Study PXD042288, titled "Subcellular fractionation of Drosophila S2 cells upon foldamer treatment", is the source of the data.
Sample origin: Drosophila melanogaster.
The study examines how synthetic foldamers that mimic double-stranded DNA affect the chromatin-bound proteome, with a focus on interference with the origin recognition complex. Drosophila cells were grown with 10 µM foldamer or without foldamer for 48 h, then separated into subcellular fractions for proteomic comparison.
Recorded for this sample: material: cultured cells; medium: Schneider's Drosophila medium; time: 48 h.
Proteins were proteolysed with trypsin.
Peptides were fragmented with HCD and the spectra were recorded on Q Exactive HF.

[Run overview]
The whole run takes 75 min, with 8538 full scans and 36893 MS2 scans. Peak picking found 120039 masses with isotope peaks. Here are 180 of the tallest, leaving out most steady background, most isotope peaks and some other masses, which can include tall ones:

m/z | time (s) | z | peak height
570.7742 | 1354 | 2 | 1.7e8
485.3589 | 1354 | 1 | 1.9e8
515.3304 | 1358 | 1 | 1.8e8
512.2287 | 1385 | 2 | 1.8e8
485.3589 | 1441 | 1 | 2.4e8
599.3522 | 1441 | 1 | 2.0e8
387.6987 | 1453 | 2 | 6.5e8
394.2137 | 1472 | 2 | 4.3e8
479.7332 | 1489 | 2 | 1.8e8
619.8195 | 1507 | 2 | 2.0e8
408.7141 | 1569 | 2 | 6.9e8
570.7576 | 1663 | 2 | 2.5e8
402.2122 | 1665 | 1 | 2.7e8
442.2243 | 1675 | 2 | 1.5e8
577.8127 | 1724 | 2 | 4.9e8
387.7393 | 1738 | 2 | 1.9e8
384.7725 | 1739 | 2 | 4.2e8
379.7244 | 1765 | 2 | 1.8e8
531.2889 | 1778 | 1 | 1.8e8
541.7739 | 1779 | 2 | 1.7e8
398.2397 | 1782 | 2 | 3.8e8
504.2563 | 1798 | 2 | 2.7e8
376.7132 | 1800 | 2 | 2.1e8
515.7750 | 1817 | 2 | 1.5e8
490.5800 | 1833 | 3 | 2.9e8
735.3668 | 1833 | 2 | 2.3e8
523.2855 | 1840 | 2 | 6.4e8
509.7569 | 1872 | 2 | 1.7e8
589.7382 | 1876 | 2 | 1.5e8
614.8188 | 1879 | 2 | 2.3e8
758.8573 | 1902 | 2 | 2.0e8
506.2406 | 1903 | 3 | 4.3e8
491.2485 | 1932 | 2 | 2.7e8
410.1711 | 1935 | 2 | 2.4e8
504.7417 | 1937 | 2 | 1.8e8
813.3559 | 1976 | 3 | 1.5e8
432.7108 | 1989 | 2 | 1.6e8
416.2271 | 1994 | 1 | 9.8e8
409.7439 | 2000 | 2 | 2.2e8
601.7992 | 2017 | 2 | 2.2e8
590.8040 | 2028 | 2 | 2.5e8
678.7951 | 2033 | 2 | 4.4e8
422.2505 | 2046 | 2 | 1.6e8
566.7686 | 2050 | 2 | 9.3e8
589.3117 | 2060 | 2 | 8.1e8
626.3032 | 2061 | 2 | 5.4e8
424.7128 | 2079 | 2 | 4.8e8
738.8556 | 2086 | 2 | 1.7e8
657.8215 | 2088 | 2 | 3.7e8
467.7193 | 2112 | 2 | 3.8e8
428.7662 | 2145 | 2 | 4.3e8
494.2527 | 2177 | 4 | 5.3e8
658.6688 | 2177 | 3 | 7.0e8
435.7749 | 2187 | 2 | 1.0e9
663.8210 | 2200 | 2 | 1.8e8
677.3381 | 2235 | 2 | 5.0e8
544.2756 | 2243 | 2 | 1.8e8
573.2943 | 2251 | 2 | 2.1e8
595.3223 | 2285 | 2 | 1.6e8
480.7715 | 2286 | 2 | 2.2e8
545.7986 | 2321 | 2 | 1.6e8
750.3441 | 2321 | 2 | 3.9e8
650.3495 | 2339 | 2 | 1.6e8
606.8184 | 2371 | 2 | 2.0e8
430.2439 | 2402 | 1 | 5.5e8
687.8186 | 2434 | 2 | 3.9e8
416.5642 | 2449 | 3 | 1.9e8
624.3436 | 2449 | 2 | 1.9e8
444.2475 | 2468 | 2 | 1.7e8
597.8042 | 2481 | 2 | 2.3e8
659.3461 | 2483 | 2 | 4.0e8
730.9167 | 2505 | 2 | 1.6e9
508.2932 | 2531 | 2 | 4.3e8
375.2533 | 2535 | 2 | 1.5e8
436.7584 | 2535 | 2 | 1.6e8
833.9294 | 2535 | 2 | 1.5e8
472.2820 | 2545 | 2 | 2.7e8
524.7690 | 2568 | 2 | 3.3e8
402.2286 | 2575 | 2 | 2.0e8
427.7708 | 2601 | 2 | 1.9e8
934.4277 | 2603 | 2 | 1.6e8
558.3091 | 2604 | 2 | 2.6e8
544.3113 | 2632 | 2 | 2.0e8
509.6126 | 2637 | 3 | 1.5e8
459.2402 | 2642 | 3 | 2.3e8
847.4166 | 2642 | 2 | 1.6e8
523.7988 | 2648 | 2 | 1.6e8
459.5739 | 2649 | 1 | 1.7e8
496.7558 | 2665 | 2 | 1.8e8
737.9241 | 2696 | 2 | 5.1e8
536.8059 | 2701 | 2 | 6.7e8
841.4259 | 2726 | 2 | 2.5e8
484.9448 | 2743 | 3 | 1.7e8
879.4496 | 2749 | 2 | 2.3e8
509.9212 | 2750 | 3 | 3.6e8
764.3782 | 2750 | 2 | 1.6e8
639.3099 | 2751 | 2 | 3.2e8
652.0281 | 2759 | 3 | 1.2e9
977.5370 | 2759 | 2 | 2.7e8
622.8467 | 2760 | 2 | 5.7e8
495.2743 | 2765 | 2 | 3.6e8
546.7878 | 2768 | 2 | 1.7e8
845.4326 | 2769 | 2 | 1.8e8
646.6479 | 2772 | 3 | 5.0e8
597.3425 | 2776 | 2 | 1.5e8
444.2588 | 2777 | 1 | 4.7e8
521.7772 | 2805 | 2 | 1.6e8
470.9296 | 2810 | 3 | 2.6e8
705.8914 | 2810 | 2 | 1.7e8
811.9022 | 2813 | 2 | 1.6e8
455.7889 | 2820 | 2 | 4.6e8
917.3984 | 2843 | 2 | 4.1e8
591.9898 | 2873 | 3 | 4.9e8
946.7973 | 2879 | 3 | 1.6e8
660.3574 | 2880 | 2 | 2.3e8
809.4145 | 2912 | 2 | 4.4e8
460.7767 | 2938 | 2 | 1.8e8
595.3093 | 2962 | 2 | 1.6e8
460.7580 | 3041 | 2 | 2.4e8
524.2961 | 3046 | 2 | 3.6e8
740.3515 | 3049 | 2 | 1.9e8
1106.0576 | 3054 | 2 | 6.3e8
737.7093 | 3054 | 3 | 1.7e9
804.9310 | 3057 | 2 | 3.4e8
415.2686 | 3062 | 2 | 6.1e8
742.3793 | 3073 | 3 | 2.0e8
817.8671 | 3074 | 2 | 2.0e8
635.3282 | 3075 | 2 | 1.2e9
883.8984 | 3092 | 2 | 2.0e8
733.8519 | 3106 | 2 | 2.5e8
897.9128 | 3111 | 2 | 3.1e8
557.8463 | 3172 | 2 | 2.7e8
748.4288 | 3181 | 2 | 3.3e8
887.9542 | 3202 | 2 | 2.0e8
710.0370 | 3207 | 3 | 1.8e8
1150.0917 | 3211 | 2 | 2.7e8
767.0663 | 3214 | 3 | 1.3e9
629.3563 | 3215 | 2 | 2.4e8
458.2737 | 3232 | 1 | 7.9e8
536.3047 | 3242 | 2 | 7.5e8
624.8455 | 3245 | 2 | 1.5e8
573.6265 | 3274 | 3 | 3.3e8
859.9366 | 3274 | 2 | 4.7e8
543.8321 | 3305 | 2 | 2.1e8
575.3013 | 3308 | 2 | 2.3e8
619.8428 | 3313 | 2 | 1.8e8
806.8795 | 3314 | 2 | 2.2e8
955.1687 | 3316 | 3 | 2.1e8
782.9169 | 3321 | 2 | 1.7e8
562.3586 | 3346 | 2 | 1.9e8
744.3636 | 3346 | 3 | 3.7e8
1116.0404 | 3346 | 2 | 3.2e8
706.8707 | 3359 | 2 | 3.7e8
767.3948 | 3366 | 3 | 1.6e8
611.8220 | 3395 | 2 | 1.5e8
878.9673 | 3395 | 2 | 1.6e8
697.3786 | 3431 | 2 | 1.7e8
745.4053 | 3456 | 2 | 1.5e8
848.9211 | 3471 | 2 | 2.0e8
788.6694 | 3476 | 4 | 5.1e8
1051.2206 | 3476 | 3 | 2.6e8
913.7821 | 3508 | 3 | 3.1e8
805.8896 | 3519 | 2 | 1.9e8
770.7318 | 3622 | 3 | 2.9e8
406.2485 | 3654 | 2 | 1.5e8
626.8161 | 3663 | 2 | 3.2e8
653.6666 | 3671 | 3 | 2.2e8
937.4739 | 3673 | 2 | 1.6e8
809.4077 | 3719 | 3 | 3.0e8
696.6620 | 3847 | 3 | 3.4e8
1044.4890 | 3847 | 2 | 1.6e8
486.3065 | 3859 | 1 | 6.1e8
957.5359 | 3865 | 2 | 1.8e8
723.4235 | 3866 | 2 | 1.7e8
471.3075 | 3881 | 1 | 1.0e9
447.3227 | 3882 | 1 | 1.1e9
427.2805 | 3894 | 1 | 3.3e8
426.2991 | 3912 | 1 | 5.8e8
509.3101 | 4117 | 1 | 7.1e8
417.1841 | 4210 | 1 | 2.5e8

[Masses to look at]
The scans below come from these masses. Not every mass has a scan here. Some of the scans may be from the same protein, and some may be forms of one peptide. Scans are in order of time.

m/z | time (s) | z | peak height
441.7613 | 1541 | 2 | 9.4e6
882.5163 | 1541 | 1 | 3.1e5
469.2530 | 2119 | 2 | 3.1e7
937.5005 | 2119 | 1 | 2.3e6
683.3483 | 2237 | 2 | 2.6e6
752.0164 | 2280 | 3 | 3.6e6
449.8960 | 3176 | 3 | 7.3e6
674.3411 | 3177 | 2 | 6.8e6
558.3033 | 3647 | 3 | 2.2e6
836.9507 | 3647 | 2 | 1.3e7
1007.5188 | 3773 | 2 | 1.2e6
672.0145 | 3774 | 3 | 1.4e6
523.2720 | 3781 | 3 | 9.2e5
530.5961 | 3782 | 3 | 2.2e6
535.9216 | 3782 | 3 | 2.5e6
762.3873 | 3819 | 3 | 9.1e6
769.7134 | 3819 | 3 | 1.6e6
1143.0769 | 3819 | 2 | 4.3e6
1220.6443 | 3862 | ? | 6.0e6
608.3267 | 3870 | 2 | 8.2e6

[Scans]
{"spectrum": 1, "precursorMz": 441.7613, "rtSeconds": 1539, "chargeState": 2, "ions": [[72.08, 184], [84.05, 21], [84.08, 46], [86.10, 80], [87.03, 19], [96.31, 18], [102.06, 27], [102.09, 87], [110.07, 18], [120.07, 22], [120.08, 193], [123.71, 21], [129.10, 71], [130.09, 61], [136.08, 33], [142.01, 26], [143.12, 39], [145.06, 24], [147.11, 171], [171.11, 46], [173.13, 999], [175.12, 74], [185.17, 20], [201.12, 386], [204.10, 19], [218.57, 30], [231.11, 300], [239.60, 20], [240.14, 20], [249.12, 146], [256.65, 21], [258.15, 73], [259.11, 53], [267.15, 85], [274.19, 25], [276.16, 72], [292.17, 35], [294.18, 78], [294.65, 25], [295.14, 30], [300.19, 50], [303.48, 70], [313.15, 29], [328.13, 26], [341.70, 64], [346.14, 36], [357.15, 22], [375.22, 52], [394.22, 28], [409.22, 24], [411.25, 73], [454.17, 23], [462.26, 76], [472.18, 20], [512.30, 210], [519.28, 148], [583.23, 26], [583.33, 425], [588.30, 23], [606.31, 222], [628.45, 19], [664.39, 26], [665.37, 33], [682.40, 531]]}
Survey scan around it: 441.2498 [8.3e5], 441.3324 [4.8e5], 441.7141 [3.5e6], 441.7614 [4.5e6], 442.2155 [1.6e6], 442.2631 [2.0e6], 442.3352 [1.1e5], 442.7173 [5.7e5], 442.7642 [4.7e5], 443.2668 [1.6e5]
Assignments: {"imm V": 72.08, "imm L/I": 86.10, "imm H": 110.07, "VA-CO internal": 143.12, "VA internal": 171.11, "a2": 173.13, "y1": 175.12, "b2": 201.12, "y4 2+": 256.65, "y2": 274.19, "y5 2+": 292.17, "b3": 300.19, "y6 2+": 341.70, "y3-NH3": 394.22, "y3": 411.25, "y4": 512.30, "y5": 583.33, "y6-H2O": 664.39, "y6-NH3": 665.37, "y6": 682.40}
Candidates, best first:
- SIVATHVR | very high
Protein: Adenylosuccinate synthetase (Adss, Q9Y0Y2)
Likely interfering peptide: EFSGSVEK, 2+, precursor 441.71. Ions: y1 147.11, y2 276.16, y3 375.22, y4 462.26, y5 519.28, y6 606.31

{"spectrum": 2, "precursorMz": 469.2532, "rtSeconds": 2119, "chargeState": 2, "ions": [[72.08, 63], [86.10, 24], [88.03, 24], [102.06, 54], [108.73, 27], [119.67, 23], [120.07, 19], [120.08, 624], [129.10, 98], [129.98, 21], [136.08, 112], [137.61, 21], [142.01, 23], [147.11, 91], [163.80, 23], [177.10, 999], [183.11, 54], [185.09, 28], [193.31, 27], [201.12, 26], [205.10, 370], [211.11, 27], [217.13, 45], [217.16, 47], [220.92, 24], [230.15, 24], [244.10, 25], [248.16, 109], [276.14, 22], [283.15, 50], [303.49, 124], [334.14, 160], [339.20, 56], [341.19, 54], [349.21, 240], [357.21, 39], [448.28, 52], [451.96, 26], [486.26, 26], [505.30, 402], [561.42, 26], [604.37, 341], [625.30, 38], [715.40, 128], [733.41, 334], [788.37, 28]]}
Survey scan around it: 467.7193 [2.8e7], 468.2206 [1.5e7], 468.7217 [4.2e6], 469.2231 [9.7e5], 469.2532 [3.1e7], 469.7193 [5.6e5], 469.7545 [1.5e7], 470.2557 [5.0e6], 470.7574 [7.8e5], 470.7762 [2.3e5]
Assignments: {"imm V": 72.08, "imm E": 102.06, "imm F": 120.08, "y1-H2O": 129.10, "y1": 147.11, "a2": 177.10, "VT-H2O internal": 183.11, "VT internal": 201.12, "b2": 205.10, "y2-H2O": 230.15, "y2": 248.16, "b3": 334.14, "y3": 349.21, "VGVT internal": 357.21, "y4": 448.28, "y5": 505.30, "y6": 604.37, "y7-H2O": 715.40, "y7": 733.41}
Candidates, best first:
- GFEVGVTTK | very high
Protein: Adenylosuccinate synthetase (Adss, Q9Y0Y2)

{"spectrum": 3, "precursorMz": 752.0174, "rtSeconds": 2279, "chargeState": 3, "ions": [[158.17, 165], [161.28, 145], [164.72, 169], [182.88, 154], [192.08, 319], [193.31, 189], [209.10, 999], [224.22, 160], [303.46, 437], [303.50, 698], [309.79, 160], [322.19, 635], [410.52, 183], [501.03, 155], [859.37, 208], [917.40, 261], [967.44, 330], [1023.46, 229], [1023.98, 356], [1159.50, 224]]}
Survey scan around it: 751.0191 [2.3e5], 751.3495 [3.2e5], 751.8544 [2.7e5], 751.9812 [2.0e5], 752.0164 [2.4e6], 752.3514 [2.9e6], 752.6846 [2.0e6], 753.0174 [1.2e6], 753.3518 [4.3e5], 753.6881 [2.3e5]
Assignments: {"b2": 209.10, "b3": 322.19, "y15 2+": 917.40, "y10": 1159.50}
Candidates, best first:
- AHLVFDFHQHVDGM[+15.9949]QEAEK | low
Protein: Adenylosuccinate synthetase (Adss, Q9Y0Y2), if the peptide is right

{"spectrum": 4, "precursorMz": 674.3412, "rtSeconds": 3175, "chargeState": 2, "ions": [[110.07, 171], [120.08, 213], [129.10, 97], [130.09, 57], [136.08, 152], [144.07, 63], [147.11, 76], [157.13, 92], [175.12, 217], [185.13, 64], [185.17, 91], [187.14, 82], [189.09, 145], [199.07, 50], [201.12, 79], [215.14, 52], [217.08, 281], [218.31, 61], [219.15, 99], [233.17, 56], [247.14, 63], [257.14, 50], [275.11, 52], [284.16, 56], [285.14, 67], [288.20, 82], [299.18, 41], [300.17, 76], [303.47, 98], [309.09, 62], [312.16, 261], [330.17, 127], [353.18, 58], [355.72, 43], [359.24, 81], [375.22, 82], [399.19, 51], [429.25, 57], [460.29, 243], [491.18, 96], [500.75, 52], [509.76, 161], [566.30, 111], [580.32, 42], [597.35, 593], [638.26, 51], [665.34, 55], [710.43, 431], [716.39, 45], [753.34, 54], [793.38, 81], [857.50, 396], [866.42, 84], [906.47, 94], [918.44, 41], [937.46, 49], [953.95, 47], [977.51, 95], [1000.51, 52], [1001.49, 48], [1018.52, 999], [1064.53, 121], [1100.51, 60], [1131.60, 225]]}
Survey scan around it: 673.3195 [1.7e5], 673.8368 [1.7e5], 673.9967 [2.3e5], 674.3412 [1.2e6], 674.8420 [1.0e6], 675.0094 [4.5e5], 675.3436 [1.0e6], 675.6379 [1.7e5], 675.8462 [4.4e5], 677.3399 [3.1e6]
Assignments: {"imm H": 110.07, "imm F": 120.08, "AL-CO internal": 157.13, "y1": 175.12, "AL internal": 185.13, "TI-CO internal": 187.14, "a2": 189.09, "b2-H2O": 199.07, "TI internal": 215.14, "b2": 217.08, "IC[+58.0055] internal": 275.11, "y2": 288.20, "y5 2+": 299.18, "C[+58.0055]F internal": 309.09, "b3-H2O": 312.16, "b3": 330.17, "y6 2+": 355.72, "y3": 359.24, "y7 2+": 429.25, "y4": 460.29, "b4": 491.18, "y8-H2O 2+": 500.75, "y8 2+": 509.76, "y9 2+": 566.30, "y5-NH3": 580.32, "y5": 597.35, "b5": 638.26, "prec-H2O 2+": 665.34, "y6": 710.43, "y7": 857.50, "y8-H2O": 1000.51, "y8-NH3": 1001.49, "y8": 1018.52, "y9": 1131.60}
Candidates, best first:
- DTIC[+58.0055]FLHTALR | high
Protein: Adenylosuccinate synthetase (Adss, Q9Y0Y2)

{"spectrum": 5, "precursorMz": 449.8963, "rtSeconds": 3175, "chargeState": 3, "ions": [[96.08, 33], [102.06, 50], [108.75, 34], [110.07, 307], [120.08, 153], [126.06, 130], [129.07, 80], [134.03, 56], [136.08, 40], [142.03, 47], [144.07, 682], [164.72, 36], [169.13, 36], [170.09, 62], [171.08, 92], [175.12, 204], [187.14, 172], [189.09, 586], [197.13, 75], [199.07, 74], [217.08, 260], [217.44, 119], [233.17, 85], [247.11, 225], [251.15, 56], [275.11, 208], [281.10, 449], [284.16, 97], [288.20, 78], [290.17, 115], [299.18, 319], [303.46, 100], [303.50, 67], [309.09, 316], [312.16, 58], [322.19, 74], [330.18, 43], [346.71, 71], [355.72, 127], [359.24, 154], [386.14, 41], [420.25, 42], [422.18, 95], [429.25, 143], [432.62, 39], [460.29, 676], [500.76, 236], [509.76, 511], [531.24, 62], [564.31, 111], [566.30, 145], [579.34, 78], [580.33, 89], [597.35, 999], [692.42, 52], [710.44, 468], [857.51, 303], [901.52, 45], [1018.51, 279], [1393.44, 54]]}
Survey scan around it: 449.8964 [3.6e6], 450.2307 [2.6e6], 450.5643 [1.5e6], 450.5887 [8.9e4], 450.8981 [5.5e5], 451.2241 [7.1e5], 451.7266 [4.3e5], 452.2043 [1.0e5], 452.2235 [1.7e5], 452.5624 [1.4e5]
Same neutral mass as scan 4, in a different charge state and at about the same time. Shared peaks include that scan's y5 2+, y6, y6 2+, y7, y7 2+, y8, y8 2+ and y9 2+.
Assignments: {"imm H": 110.07, "imm F": 120.08, "y1": 175.12, "a2": 189.09, "b2-H2O": 199.07, "b2": 217.08, "IC[+58.0055]-CO internal": 247.11, "LH internal": 251.15, "IC[+58.0055] internal": 275.11, "C[+58.0055]F-CO internal": 281.10, "y2": 288.20, "y5-H2O 2+": 290.17, "y5 2+": 299.18, "C[+58.0055]F internal": 309.09, "b3-H2O": 312.16, "y6-H2O 2+": 346.71, "y6 2+": 355.72, "y3": 359.24, "y7-H2O 2+": 420.25, "IC[+58.0055]F internal": 422.18, "y7 2+": 429.25, "y4": 460.29, "y8-H2O 2+": 500.76, "y8 2+": 509.76, "y9 2+": 566.30, "y5-H2O": 579.34, "y5": 597.35, "y6-H2O": 692.42, "y6": 710.44, "y7": 857.51, "y8": 1018.51}
Candidates, best first:
- DTIC[+58.0055]FLHTALR | high
Protein: Adenylosuccinate synthetase (Adss, Q9Y0Y2)

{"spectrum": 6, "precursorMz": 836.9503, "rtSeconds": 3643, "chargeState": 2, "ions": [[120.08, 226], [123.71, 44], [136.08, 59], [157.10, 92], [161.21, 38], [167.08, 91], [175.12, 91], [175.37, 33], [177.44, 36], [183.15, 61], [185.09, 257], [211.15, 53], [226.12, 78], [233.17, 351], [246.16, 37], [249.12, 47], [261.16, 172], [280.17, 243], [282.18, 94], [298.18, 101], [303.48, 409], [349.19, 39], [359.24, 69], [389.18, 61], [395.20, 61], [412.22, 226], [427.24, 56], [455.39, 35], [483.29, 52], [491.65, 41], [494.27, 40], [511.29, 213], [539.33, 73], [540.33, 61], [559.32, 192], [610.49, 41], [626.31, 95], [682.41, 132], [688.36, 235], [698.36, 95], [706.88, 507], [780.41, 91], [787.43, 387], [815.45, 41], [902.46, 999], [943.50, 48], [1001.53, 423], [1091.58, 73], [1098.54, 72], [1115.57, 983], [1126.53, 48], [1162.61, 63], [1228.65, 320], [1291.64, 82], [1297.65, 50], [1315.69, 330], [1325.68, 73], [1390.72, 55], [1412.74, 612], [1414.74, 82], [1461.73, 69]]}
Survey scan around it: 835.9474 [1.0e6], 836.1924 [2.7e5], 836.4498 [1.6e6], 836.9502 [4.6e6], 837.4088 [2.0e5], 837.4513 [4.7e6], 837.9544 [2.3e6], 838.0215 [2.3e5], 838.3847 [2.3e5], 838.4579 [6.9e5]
Assignments: {"imm F": 120.08, "PS-CO internal": 157.10, "PS-H2O internal": 167.08, "y1": 175.12, "PS internal": 185.09, "a2": 233.17, "y2": 246.16, "b2": 261.16, "PSI-H2O internal": 280.17, "PSI internal": 298.18, "y3": 359.24, "PSIN internal": 412.22, "b4-H2O": 427.24, "PSINV internal": 511.29, "y5": 559.32, "PSINVD internal": 626.31, "y6": 688.36, "y13-NH3 2+": 698.36, "y13 2+": 706.88, "y14 2+": 780.41, "y7": 787.43, "y8": 902.46, "y9": 1001.53, "y10-NH3": 1098.54, "y10": 1115.57, "y11": 1228.65, "y12": 1315.69, "y13": 1412.74}
Candidates, best first:
- LFPSINVDVEAELAR | very high
Protein: Adenylosuccinate synthetase (Adss, Q9Y0Y2)

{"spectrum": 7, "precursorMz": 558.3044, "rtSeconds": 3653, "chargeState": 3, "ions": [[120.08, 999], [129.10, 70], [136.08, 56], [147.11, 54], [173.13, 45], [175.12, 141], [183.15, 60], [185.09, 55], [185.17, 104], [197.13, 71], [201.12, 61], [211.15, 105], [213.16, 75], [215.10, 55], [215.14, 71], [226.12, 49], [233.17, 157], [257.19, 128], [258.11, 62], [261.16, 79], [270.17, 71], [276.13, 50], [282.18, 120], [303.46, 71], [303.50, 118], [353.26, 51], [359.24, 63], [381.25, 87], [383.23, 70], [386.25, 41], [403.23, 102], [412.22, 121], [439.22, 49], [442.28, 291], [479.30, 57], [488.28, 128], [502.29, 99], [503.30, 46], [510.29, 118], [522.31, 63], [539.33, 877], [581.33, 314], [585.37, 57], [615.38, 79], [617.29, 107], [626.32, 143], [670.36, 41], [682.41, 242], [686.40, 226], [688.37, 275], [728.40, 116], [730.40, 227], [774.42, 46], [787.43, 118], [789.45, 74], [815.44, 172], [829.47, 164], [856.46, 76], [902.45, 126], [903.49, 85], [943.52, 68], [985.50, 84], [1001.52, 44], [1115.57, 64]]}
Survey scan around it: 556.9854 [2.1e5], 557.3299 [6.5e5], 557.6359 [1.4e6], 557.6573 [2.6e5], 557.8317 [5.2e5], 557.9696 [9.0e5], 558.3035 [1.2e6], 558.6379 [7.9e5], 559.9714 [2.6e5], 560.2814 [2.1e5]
The same neutral mass as scan 6, at another charge and at about the same time. Recurring here: that scan's b2, y1, y3, y6, y7, y8, y9 and y10.
Assignments: {"imm F": 120.08, "y1": 175.12, "a2": 233.17, "b2": 261.16, "y3": 359.24, "PSIN internal": 412.22, "y4": 488.28, "PSINVD internal": 626.32, "y6-H2O": 670.36, "y6": 688.37, "y7": 787.43, "y8": 902.45, "y9": 1001.52, "y10": 1115.57}
Candidates, best first:
- LFPSINVDVEAELAR | very high
Protein: Adenylosuccinate synthetase (Adss, Q9Y0Y2)

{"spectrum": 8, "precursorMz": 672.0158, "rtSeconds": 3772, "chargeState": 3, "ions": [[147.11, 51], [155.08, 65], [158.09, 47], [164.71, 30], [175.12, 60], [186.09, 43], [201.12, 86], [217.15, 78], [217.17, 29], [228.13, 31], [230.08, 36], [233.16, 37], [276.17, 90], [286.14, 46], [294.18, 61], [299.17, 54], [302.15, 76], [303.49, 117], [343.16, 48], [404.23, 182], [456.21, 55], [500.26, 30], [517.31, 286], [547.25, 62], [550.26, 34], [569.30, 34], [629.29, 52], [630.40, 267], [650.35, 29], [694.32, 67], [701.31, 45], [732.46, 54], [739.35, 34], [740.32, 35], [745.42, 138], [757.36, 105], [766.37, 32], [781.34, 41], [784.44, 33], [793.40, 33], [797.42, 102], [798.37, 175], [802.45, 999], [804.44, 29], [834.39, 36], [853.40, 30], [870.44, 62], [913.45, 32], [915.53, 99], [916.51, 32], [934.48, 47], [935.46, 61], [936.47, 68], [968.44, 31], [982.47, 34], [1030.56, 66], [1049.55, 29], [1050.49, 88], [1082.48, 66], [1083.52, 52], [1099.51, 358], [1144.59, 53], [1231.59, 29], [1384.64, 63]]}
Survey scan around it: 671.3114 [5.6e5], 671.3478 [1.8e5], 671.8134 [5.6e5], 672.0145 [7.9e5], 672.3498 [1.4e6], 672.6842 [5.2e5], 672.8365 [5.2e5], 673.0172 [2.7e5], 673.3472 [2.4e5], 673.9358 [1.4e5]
Assignments: {"b2": 155.08, "y1-NH3": 158.09, "y1": 175.12, "LN internal": 228.13, "ND internal": 230.08, "y2": 276.17, "DIG internal": 286.14, "b3": 302.15, "LND internal": 343.16, "y3": 404.23, "PTEQ internal": 456.21, "b5": 500.26, "y4": 517.31, "PTEQL internal": 569.30, "b6": 629.29, "y5": 630.40, "b7-H2O": 739.35, "b7-NH3": 740.32, "y6": 745.42, "y7-H2O": 784.44, "y7": 802.45, "b8": 870.44, "y8": 915.53, "y9": 1030.56, "b10-NH3": 1082.48, "b10": 1099.51, "y10": 1144.59, "b13": 1384.64}
Candidates, best first:
- GPFPTEQLNDIGDLLQTR | very high
Protein: Adenylosuccinate synthetase (Adss, Q9Y0Y2)

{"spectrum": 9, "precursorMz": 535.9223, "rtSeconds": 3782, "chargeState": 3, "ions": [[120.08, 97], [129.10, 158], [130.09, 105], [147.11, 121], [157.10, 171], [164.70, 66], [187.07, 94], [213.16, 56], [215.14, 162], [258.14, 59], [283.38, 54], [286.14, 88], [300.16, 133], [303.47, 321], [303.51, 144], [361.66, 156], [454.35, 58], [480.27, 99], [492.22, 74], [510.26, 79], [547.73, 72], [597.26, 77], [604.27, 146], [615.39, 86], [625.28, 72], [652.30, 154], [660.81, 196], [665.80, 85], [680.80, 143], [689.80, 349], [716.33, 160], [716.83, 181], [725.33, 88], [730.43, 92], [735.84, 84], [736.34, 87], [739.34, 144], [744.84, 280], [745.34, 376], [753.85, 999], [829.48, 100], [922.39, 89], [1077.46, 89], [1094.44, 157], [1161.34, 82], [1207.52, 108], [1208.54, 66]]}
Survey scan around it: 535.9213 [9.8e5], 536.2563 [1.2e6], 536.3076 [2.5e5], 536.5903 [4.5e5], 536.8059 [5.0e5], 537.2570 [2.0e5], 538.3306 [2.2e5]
Assignments: {"imm F": 120.08, "a2": 129.10, "y1-NH3": 130.09, "y1": 147.11, "b2": 157.10, "GE internal": 187.07, "a3": 258.14, "b3": 286.14, "GEL internal": 300.16, "y4": 510.26, "y9 2+": 547.73, "y10 2+": 604.27, "y11-NH3 2+": 652.30, "y11 2+": 660.81, "y12-H2O 2+": 716.33, "y12-NH3 2+": 716.83, "y12 2+": 725.33, "y13-H2O 2+": 744.84, "y13-NH3 2+": 745.34, "y13 2+": 753.85, "y9": 1094.44}
Candidates, best first:
- VGELLGDFNLFSEK and a calcium ion in place of two protons (+37.947 Da), position not fixed by the fragments | high
Protein: Adenylosuccinate synthetase (Adss, Q9Y0Y2)

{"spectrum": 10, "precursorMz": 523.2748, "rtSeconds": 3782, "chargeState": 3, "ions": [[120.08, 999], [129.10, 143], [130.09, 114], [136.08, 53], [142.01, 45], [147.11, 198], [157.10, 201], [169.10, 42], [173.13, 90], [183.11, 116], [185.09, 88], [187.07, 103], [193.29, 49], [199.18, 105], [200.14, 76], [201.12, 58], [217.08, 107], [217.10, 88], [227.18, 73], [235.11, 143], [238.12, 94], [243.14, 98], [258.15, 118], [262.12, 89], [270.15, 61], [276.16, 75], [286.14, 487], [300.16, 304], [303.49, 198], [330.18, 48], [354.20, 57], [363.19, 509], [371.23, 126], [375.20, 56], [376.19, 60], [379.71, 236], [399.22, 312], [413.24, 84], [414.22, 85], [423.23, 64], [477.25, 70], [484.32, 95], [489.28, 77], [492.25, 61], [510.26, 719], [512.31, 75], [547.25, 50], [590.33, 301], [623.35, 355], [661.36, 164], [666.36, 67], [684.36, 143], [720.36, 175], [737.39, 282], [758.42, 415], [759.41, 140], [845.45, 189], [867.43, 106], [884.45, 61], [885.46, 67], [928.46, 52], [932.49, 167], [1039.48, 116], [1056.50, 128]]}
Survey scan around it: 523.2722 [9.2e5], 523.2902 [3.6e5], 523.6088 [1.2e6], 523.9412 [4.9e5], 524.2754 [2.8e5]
Against scan 9, this peptide measures about 37.94 Da lighter. Recurring here: that scan's b2, b3, y1 and y4. Shifted by that mass: that scan's y9 to 1056.50.
Assignments: {"imm F": 120.08, "a2": 129.10, "y1-NH3": 130.09, "y1": 147.11, "b2": 157.10, "GE internal": 187.07, "LL-CO internal": 199.18, "FS-H2O internal": 217.10, "LL internal": 227.18, "FS internal": 235.11, "EL internal": 243.14, "a3": 258.15, "FN internal": 262.12, "y2": 276.16, "b3": 286.14, "GEL internal": 300.16, "y3": 363.19, "a4": 371.23, "FNL internal": 375.20, "b4": 399.22, "GELL internal": 413.24, "a5": 484.32, "y4-H2O": 492.25, "y4": 510.26, "b5": 512.31, "y5": 623.35, "b7": 684.36, "y6-NH3": 720.36, "y6": 737.39, "y7-NH3": 867.43, "y7": 884.45, "y7 iso1": 885.46, "b9-NH3": 928.46, "y9-NH3": 1039.48, "y9": 1056.50}
Candidates, best first:
- VGELLGDFNLFSEK | high
Protein: Adenylosuccinate synthetase (Adss, Q9Y0Y2)
Likely interfering peptide: LSSPATLNSR, 2+, precursor 523.29. Ions: b2 201.12, y3 376.19, y4 489.28, y5 590.33, y7 758.42, y8 845.45, y9 932.49

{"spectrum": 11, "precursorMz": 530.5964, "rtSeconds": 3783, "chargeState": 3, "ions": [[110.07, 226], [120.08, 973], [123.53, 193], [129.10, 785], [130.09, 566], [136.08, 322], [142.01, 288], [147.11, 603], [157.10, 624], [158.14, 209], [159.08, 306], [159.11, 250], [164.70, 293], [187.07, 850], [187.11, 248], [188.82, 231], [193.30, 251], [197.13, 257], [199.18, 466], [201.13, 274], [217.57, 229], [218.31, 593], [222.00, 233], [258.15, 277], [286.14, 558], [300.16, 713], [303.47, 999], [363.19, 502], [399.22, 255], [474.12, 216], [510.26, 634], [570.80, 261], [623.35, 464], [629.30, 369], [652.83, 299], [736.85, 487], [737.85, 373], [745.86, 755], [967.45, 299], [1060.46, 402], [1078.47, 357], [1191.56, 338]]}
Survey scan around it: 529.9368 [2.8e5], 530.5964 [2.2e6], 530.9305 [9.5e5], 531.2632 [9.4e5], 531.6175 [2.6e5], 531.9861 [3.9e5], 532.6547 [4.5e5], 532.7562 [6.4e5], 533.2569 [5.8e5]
Compared with scan 10, the neutral mass is about 21.96 Da heavier. The peaks in common include scan 10's b2, b3, b4, y1, y3, y4 and y5.
Assignments: {"imm F": 120.08, "a2": 129.10, "y1-NH3": 130.09, "y1": 147.11, "b2": 157.10, "GE-CO internal": 159.08, "GE internal": 187.07, "a3": 258.15, "b3": 286.14, "GEL internal": 300.16, "y3": 363.19, "b4": 399.22, "y4": 510.26, "y5": 623.35, "y11 2+": 652.83, "y13-H2O 2+": 736.85, "y13 2+": 745.86, "b9": 967.45, "y9-H2O": 1060.46, "y10": 1191.56}
Candidates, best first:
- VGELLGDFNLFSEK + a sodium ion in place of a proton (+21.982 Da) (site open) | high
Protein: Adenylosuccinate synthetase (Adss, Q9Y0Y2)

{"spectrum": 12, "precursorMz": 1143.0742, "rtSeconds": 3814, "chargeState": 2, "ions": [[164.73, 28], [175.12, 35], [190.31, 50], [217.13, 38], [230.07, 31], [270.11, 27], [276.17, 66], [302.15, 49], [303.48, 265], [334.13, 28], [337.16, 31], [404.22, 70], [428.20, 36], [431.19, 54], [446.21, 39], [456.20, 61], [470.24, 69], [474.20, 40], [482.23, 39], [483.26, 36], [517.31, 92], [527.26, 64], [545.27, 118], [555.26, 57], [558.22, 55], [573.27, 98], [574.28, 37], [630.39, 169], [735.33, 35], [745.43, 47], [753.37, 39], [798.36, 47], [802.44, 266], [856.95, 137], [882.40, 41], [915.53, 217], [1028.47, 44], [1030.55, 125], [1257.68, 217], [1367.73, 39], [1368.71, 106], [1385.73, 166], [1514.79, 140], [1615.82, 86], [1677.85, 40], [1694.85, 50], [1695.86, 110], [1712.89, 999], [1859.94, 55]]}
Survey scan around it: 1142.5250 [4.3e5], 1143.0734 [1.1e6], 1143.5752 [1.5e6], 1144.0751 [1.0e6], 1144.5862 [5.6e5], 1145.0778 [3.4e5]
Relative to scan 8, this peptide measures about 271.11 Da heavier. Shared peaks include that scan's y2, y3, y4, y5, y6, y7, y8 and y9. Moved by the same mass: scan 8's b3 to 573.27 (b6 here).
Assignments: {"y1": 175.12, "DGP internal": 270.11, "y2": 276.17, "GPF internal": 302.15, "y3": 404.22, "y4": 517.31, "a6": 545.27, "b6-H2O": 555.26, "b6": 573.27, "y5": 630.39, "y6": 745.43, "b8-H2O": 753.37, "y7": 802.44, "y15 2+": 856.95, "b9-H2O": 882.40, "y8": 915.53, "b10": 1028.47, "y9": 1030.55, "y11": 1257.68, "y12-H2O": 1367.73, "y12-NH3": 1368.71, "y12": 1385.73, "y13": 1514.79, "y14": 1615.82, "y15-H2O": 1694.85, "y15-NH3": 1695.86, "y15": 1712.89, "y16": 1859.94}
Candidates, best first:
- VGDGPFPTEQLNDIGDLLQTR | very high
Protein: Adenylosuccinate synthetase (Adss, Q9Y0Y2)

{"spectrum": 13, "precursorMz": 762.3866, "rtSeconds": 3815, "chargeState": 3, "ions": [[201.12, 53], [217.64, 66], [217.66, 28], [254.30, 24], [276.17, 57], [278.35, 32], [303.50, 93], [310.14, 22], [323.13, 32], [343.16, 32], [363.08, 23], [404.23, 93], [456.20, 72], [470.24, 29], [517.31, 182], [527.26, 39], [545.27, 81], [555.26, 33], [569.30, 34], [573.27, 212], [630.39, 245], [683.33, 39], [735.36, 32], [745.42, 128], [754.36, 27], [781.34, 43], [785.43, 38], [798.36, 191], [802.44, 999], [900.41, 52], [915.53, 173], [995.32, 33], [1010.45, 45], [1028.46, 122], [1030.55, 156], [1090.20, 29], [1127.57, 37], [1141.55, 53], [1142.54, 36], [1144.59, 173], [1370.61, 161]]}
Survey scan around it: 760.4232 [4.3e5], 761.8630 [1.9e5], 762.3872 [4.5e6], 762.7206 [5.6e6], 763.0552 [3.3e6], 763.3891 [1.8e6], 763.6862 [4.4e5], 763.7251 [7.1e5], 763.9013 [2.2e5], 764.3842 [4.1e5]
Same neutral mass as scan 12, at another charge and at about the same time. Shared peaks include scan 12's y2, y3, y4, y5, y6, y7, y8 and y9.
Assignments: {"y2": 276.17, "LND internal": 343.16, "y3": 404.23, "y4": 517.31, "a6": 545.27, "b6-H2O": 555.26, "PTEQL internal": 569.30, "b6": 573.27, "y5": 630.39, "PTEQLN internal": 683.33, "y6": 745.42, "y7": 802.44, "b9": 900.41, "y8": 915.53, "b10-H2O": 1010.45, "b10": 1028.46, "y9": 1030.55, "y10-NH3": 1127.57, "b11": 1141.55, "y10": 1144.59, "b13": 1370.61}
Candidates, best first:
- VGDGPFPTEQLNDIGDLLQTR | very high
Protein: Adenylosuccinate synthetase (Adss, Q9Y0Y2)

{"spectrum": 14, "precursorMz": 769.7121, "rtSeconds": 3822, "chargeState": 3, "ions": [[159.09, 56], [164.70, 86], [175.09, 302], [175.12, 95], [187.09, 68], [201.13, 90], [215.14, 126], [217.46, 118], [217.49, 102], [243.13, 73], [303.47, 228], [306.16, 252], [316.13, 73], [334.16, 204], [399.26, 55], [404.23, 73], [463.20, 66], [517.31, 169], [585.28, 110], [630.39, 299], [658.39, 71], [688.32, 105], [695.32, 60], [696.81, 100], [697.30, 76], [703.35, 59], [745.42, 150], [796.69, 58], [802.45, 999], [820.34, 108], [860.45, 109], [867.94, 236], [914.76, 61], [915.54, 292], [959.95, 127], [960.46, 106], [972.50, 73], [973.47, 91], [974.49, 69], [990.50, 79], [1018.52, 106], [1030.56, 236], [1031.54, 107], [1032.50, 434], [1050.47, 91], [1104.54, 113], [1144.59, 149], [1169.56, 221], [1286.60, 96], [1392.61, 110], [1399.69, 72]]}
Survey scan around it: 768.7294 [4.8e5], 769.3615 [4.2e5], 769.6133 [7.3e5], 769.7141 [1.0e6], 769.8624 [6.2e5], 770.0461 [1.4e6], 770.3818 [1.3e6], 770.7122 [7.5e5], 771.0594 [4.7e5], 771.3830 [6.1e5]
Compared with scan 13, the neutral mass is about 21.98 Da heavier. Recurring here: that scan's y3, y4, y5, y6, y7, y8, y9 and y10. Shifted by that mass: that scan's b13 to 1392.61.
Assignments: {"y1": 175.12, "y3": 404.23, "y4": 517.31, "y5": 630.39, "y6": 745.42, "y7": 802.45, "y15 2+": 867.94, "y8": 915.54, "y18 2+": 1018.52, "y9": 1030.56, "b10": 1050.47, "y20 2+": 1104.54, "y10": 1144.59, "b13": 1392.61}
Candidates, best first:
- VGDGPFPTEQLNDIGDLLQTR + a sodium ion in place of a proton (+21.982 Da) (site open) | high
Protein: Adenylosuccinate synthetase (Adss, Q9Y0Y2)

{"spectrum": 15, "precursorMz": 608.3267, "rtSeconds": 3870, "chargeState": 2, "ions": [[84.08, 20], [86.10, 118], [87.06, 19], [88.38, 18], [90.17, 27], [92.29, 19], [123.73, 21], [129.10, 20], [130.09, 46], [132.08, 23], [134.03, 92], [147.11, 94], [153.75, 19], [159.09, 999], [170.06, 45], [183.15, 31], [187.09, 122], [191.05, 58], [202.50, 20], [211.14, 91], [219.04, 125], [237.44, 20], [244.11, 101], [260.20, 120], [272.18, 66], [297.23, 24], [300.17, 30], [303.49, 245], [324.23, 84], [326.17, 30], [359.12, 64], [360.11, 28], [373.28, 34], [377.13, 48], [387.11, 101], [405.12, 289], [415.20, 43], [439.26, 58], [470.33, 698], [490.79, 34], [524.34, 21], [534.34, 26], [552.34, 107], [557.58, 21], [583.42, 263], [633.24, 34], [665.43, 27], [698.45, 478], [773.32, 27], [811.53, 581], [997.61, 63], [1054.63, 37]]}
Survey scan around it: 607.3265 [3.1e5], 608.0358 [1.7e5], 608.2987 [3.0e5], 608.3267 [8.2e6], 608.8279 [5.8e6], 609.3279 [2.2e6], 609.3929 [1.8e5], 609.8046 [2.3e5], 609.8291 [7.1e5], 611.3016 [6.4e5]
Assignments: {"imm K-NH3": 84.08, "imm L/I": 86.10, "y1-H2O": 129.10, "y1-NH3": 130.09, "a1": 134.03, "y1": 147.11, "imm W": 159.09, "IP-CO internal": 183.15, "a2": 191.05, "IP internal": 211.14, "b2": 219.04, "GW internal": 244.11, "y2": 260.20, "WL-CO internal": 272.18, "WL internal": 300.17, "IPL internal": 324.23, "DIP internal": 326.17, "y3": 373.28, "a3": 377.13, "b3-H2O": 387.11, "b3": 405.12, "WLD internal": 415.20, "LDIP internal": 439.26, "y4": 470.33, "y8-NH3 2+": 490.79, "y5": 583.42, "b5": 633.24, "y6": 698.45, "y7": 811.53, "y8": 997.61, "y9": 1054.63}
Candidates, best first:
- C[+58.0055]GWLDIPLLK | high
Protein: Adenylosuccinate synthetase (Adss, Q9Y0Y2)

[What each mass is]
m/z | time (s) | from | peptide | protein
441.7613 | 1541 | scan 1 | SIVATHVR | Adss
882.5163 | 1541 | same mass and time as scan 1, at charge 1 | SIVATHVR | Adss
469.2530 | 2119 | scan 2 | GFEVGVTTK | Adss
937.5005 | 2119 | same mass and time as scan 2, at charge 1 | GFEVGVTTK | Adss
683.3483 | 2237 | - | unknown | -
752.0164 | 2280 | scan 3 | AHLVFDFHQHVDGM[+15.9949]QEAEK (uncertain) | Adss, if the peptide is right
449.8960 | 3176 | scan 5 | DTIC[+58.0055]FLHTALR | Adss
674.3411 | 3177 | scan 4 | DTIC[+58.0055]FLHTALR | Adss
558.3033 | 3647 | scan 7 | LFPSINVDVEAELAR | Adss
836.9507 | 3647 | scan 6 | LFPSINVDVEAELAR | Adss
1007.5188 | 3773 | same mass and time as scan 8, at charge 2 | GPFPTEQLNDIGDLLQTR | Adss
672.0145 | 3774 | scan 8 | GPFPTEQLNDIGDLLQTR | Adss
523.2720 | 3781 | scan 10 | VGELLGDFNLFSEK | Adss
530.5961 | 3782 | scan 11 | VGELLGDFNLFSEK + a sodium ion in place of a proton (+21.982 Da) (site open) | Adss
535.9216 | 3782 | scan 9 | VGELLGDFNLFSEK plus a calcium ion in place of two protons (+37.947 Da), site not determined | Adss
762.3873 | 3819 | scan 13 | VGDGPFPTEQLNDIGDLLQTR | Adss
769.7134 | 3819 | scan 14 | VGDGPFPTEQLNDIGDLLQTR with a sodium ion in place of a proton (+21.982 Da) (unlocalised) | Adss
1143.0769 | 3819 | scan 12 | VGDGPFPTEQLNDIGDLLQTR | Adss
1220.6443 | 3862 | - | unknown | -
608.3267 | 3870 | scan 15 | C[+58.0055]GWLDIPLLK | Adss

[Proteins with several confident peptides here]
- Scans 1, 2, 4, 5, 6, 7, 8, 9, 10, 11, 12, 13, 14 and 15: 8 peptides of Adenylosuccinate synthetase (Adss, Q9Y0Y2). These scans cover residues 172-185, 188-210, 224-234, 294-323 and 328-337 of its 447 residues. Scan 3 may belong here too.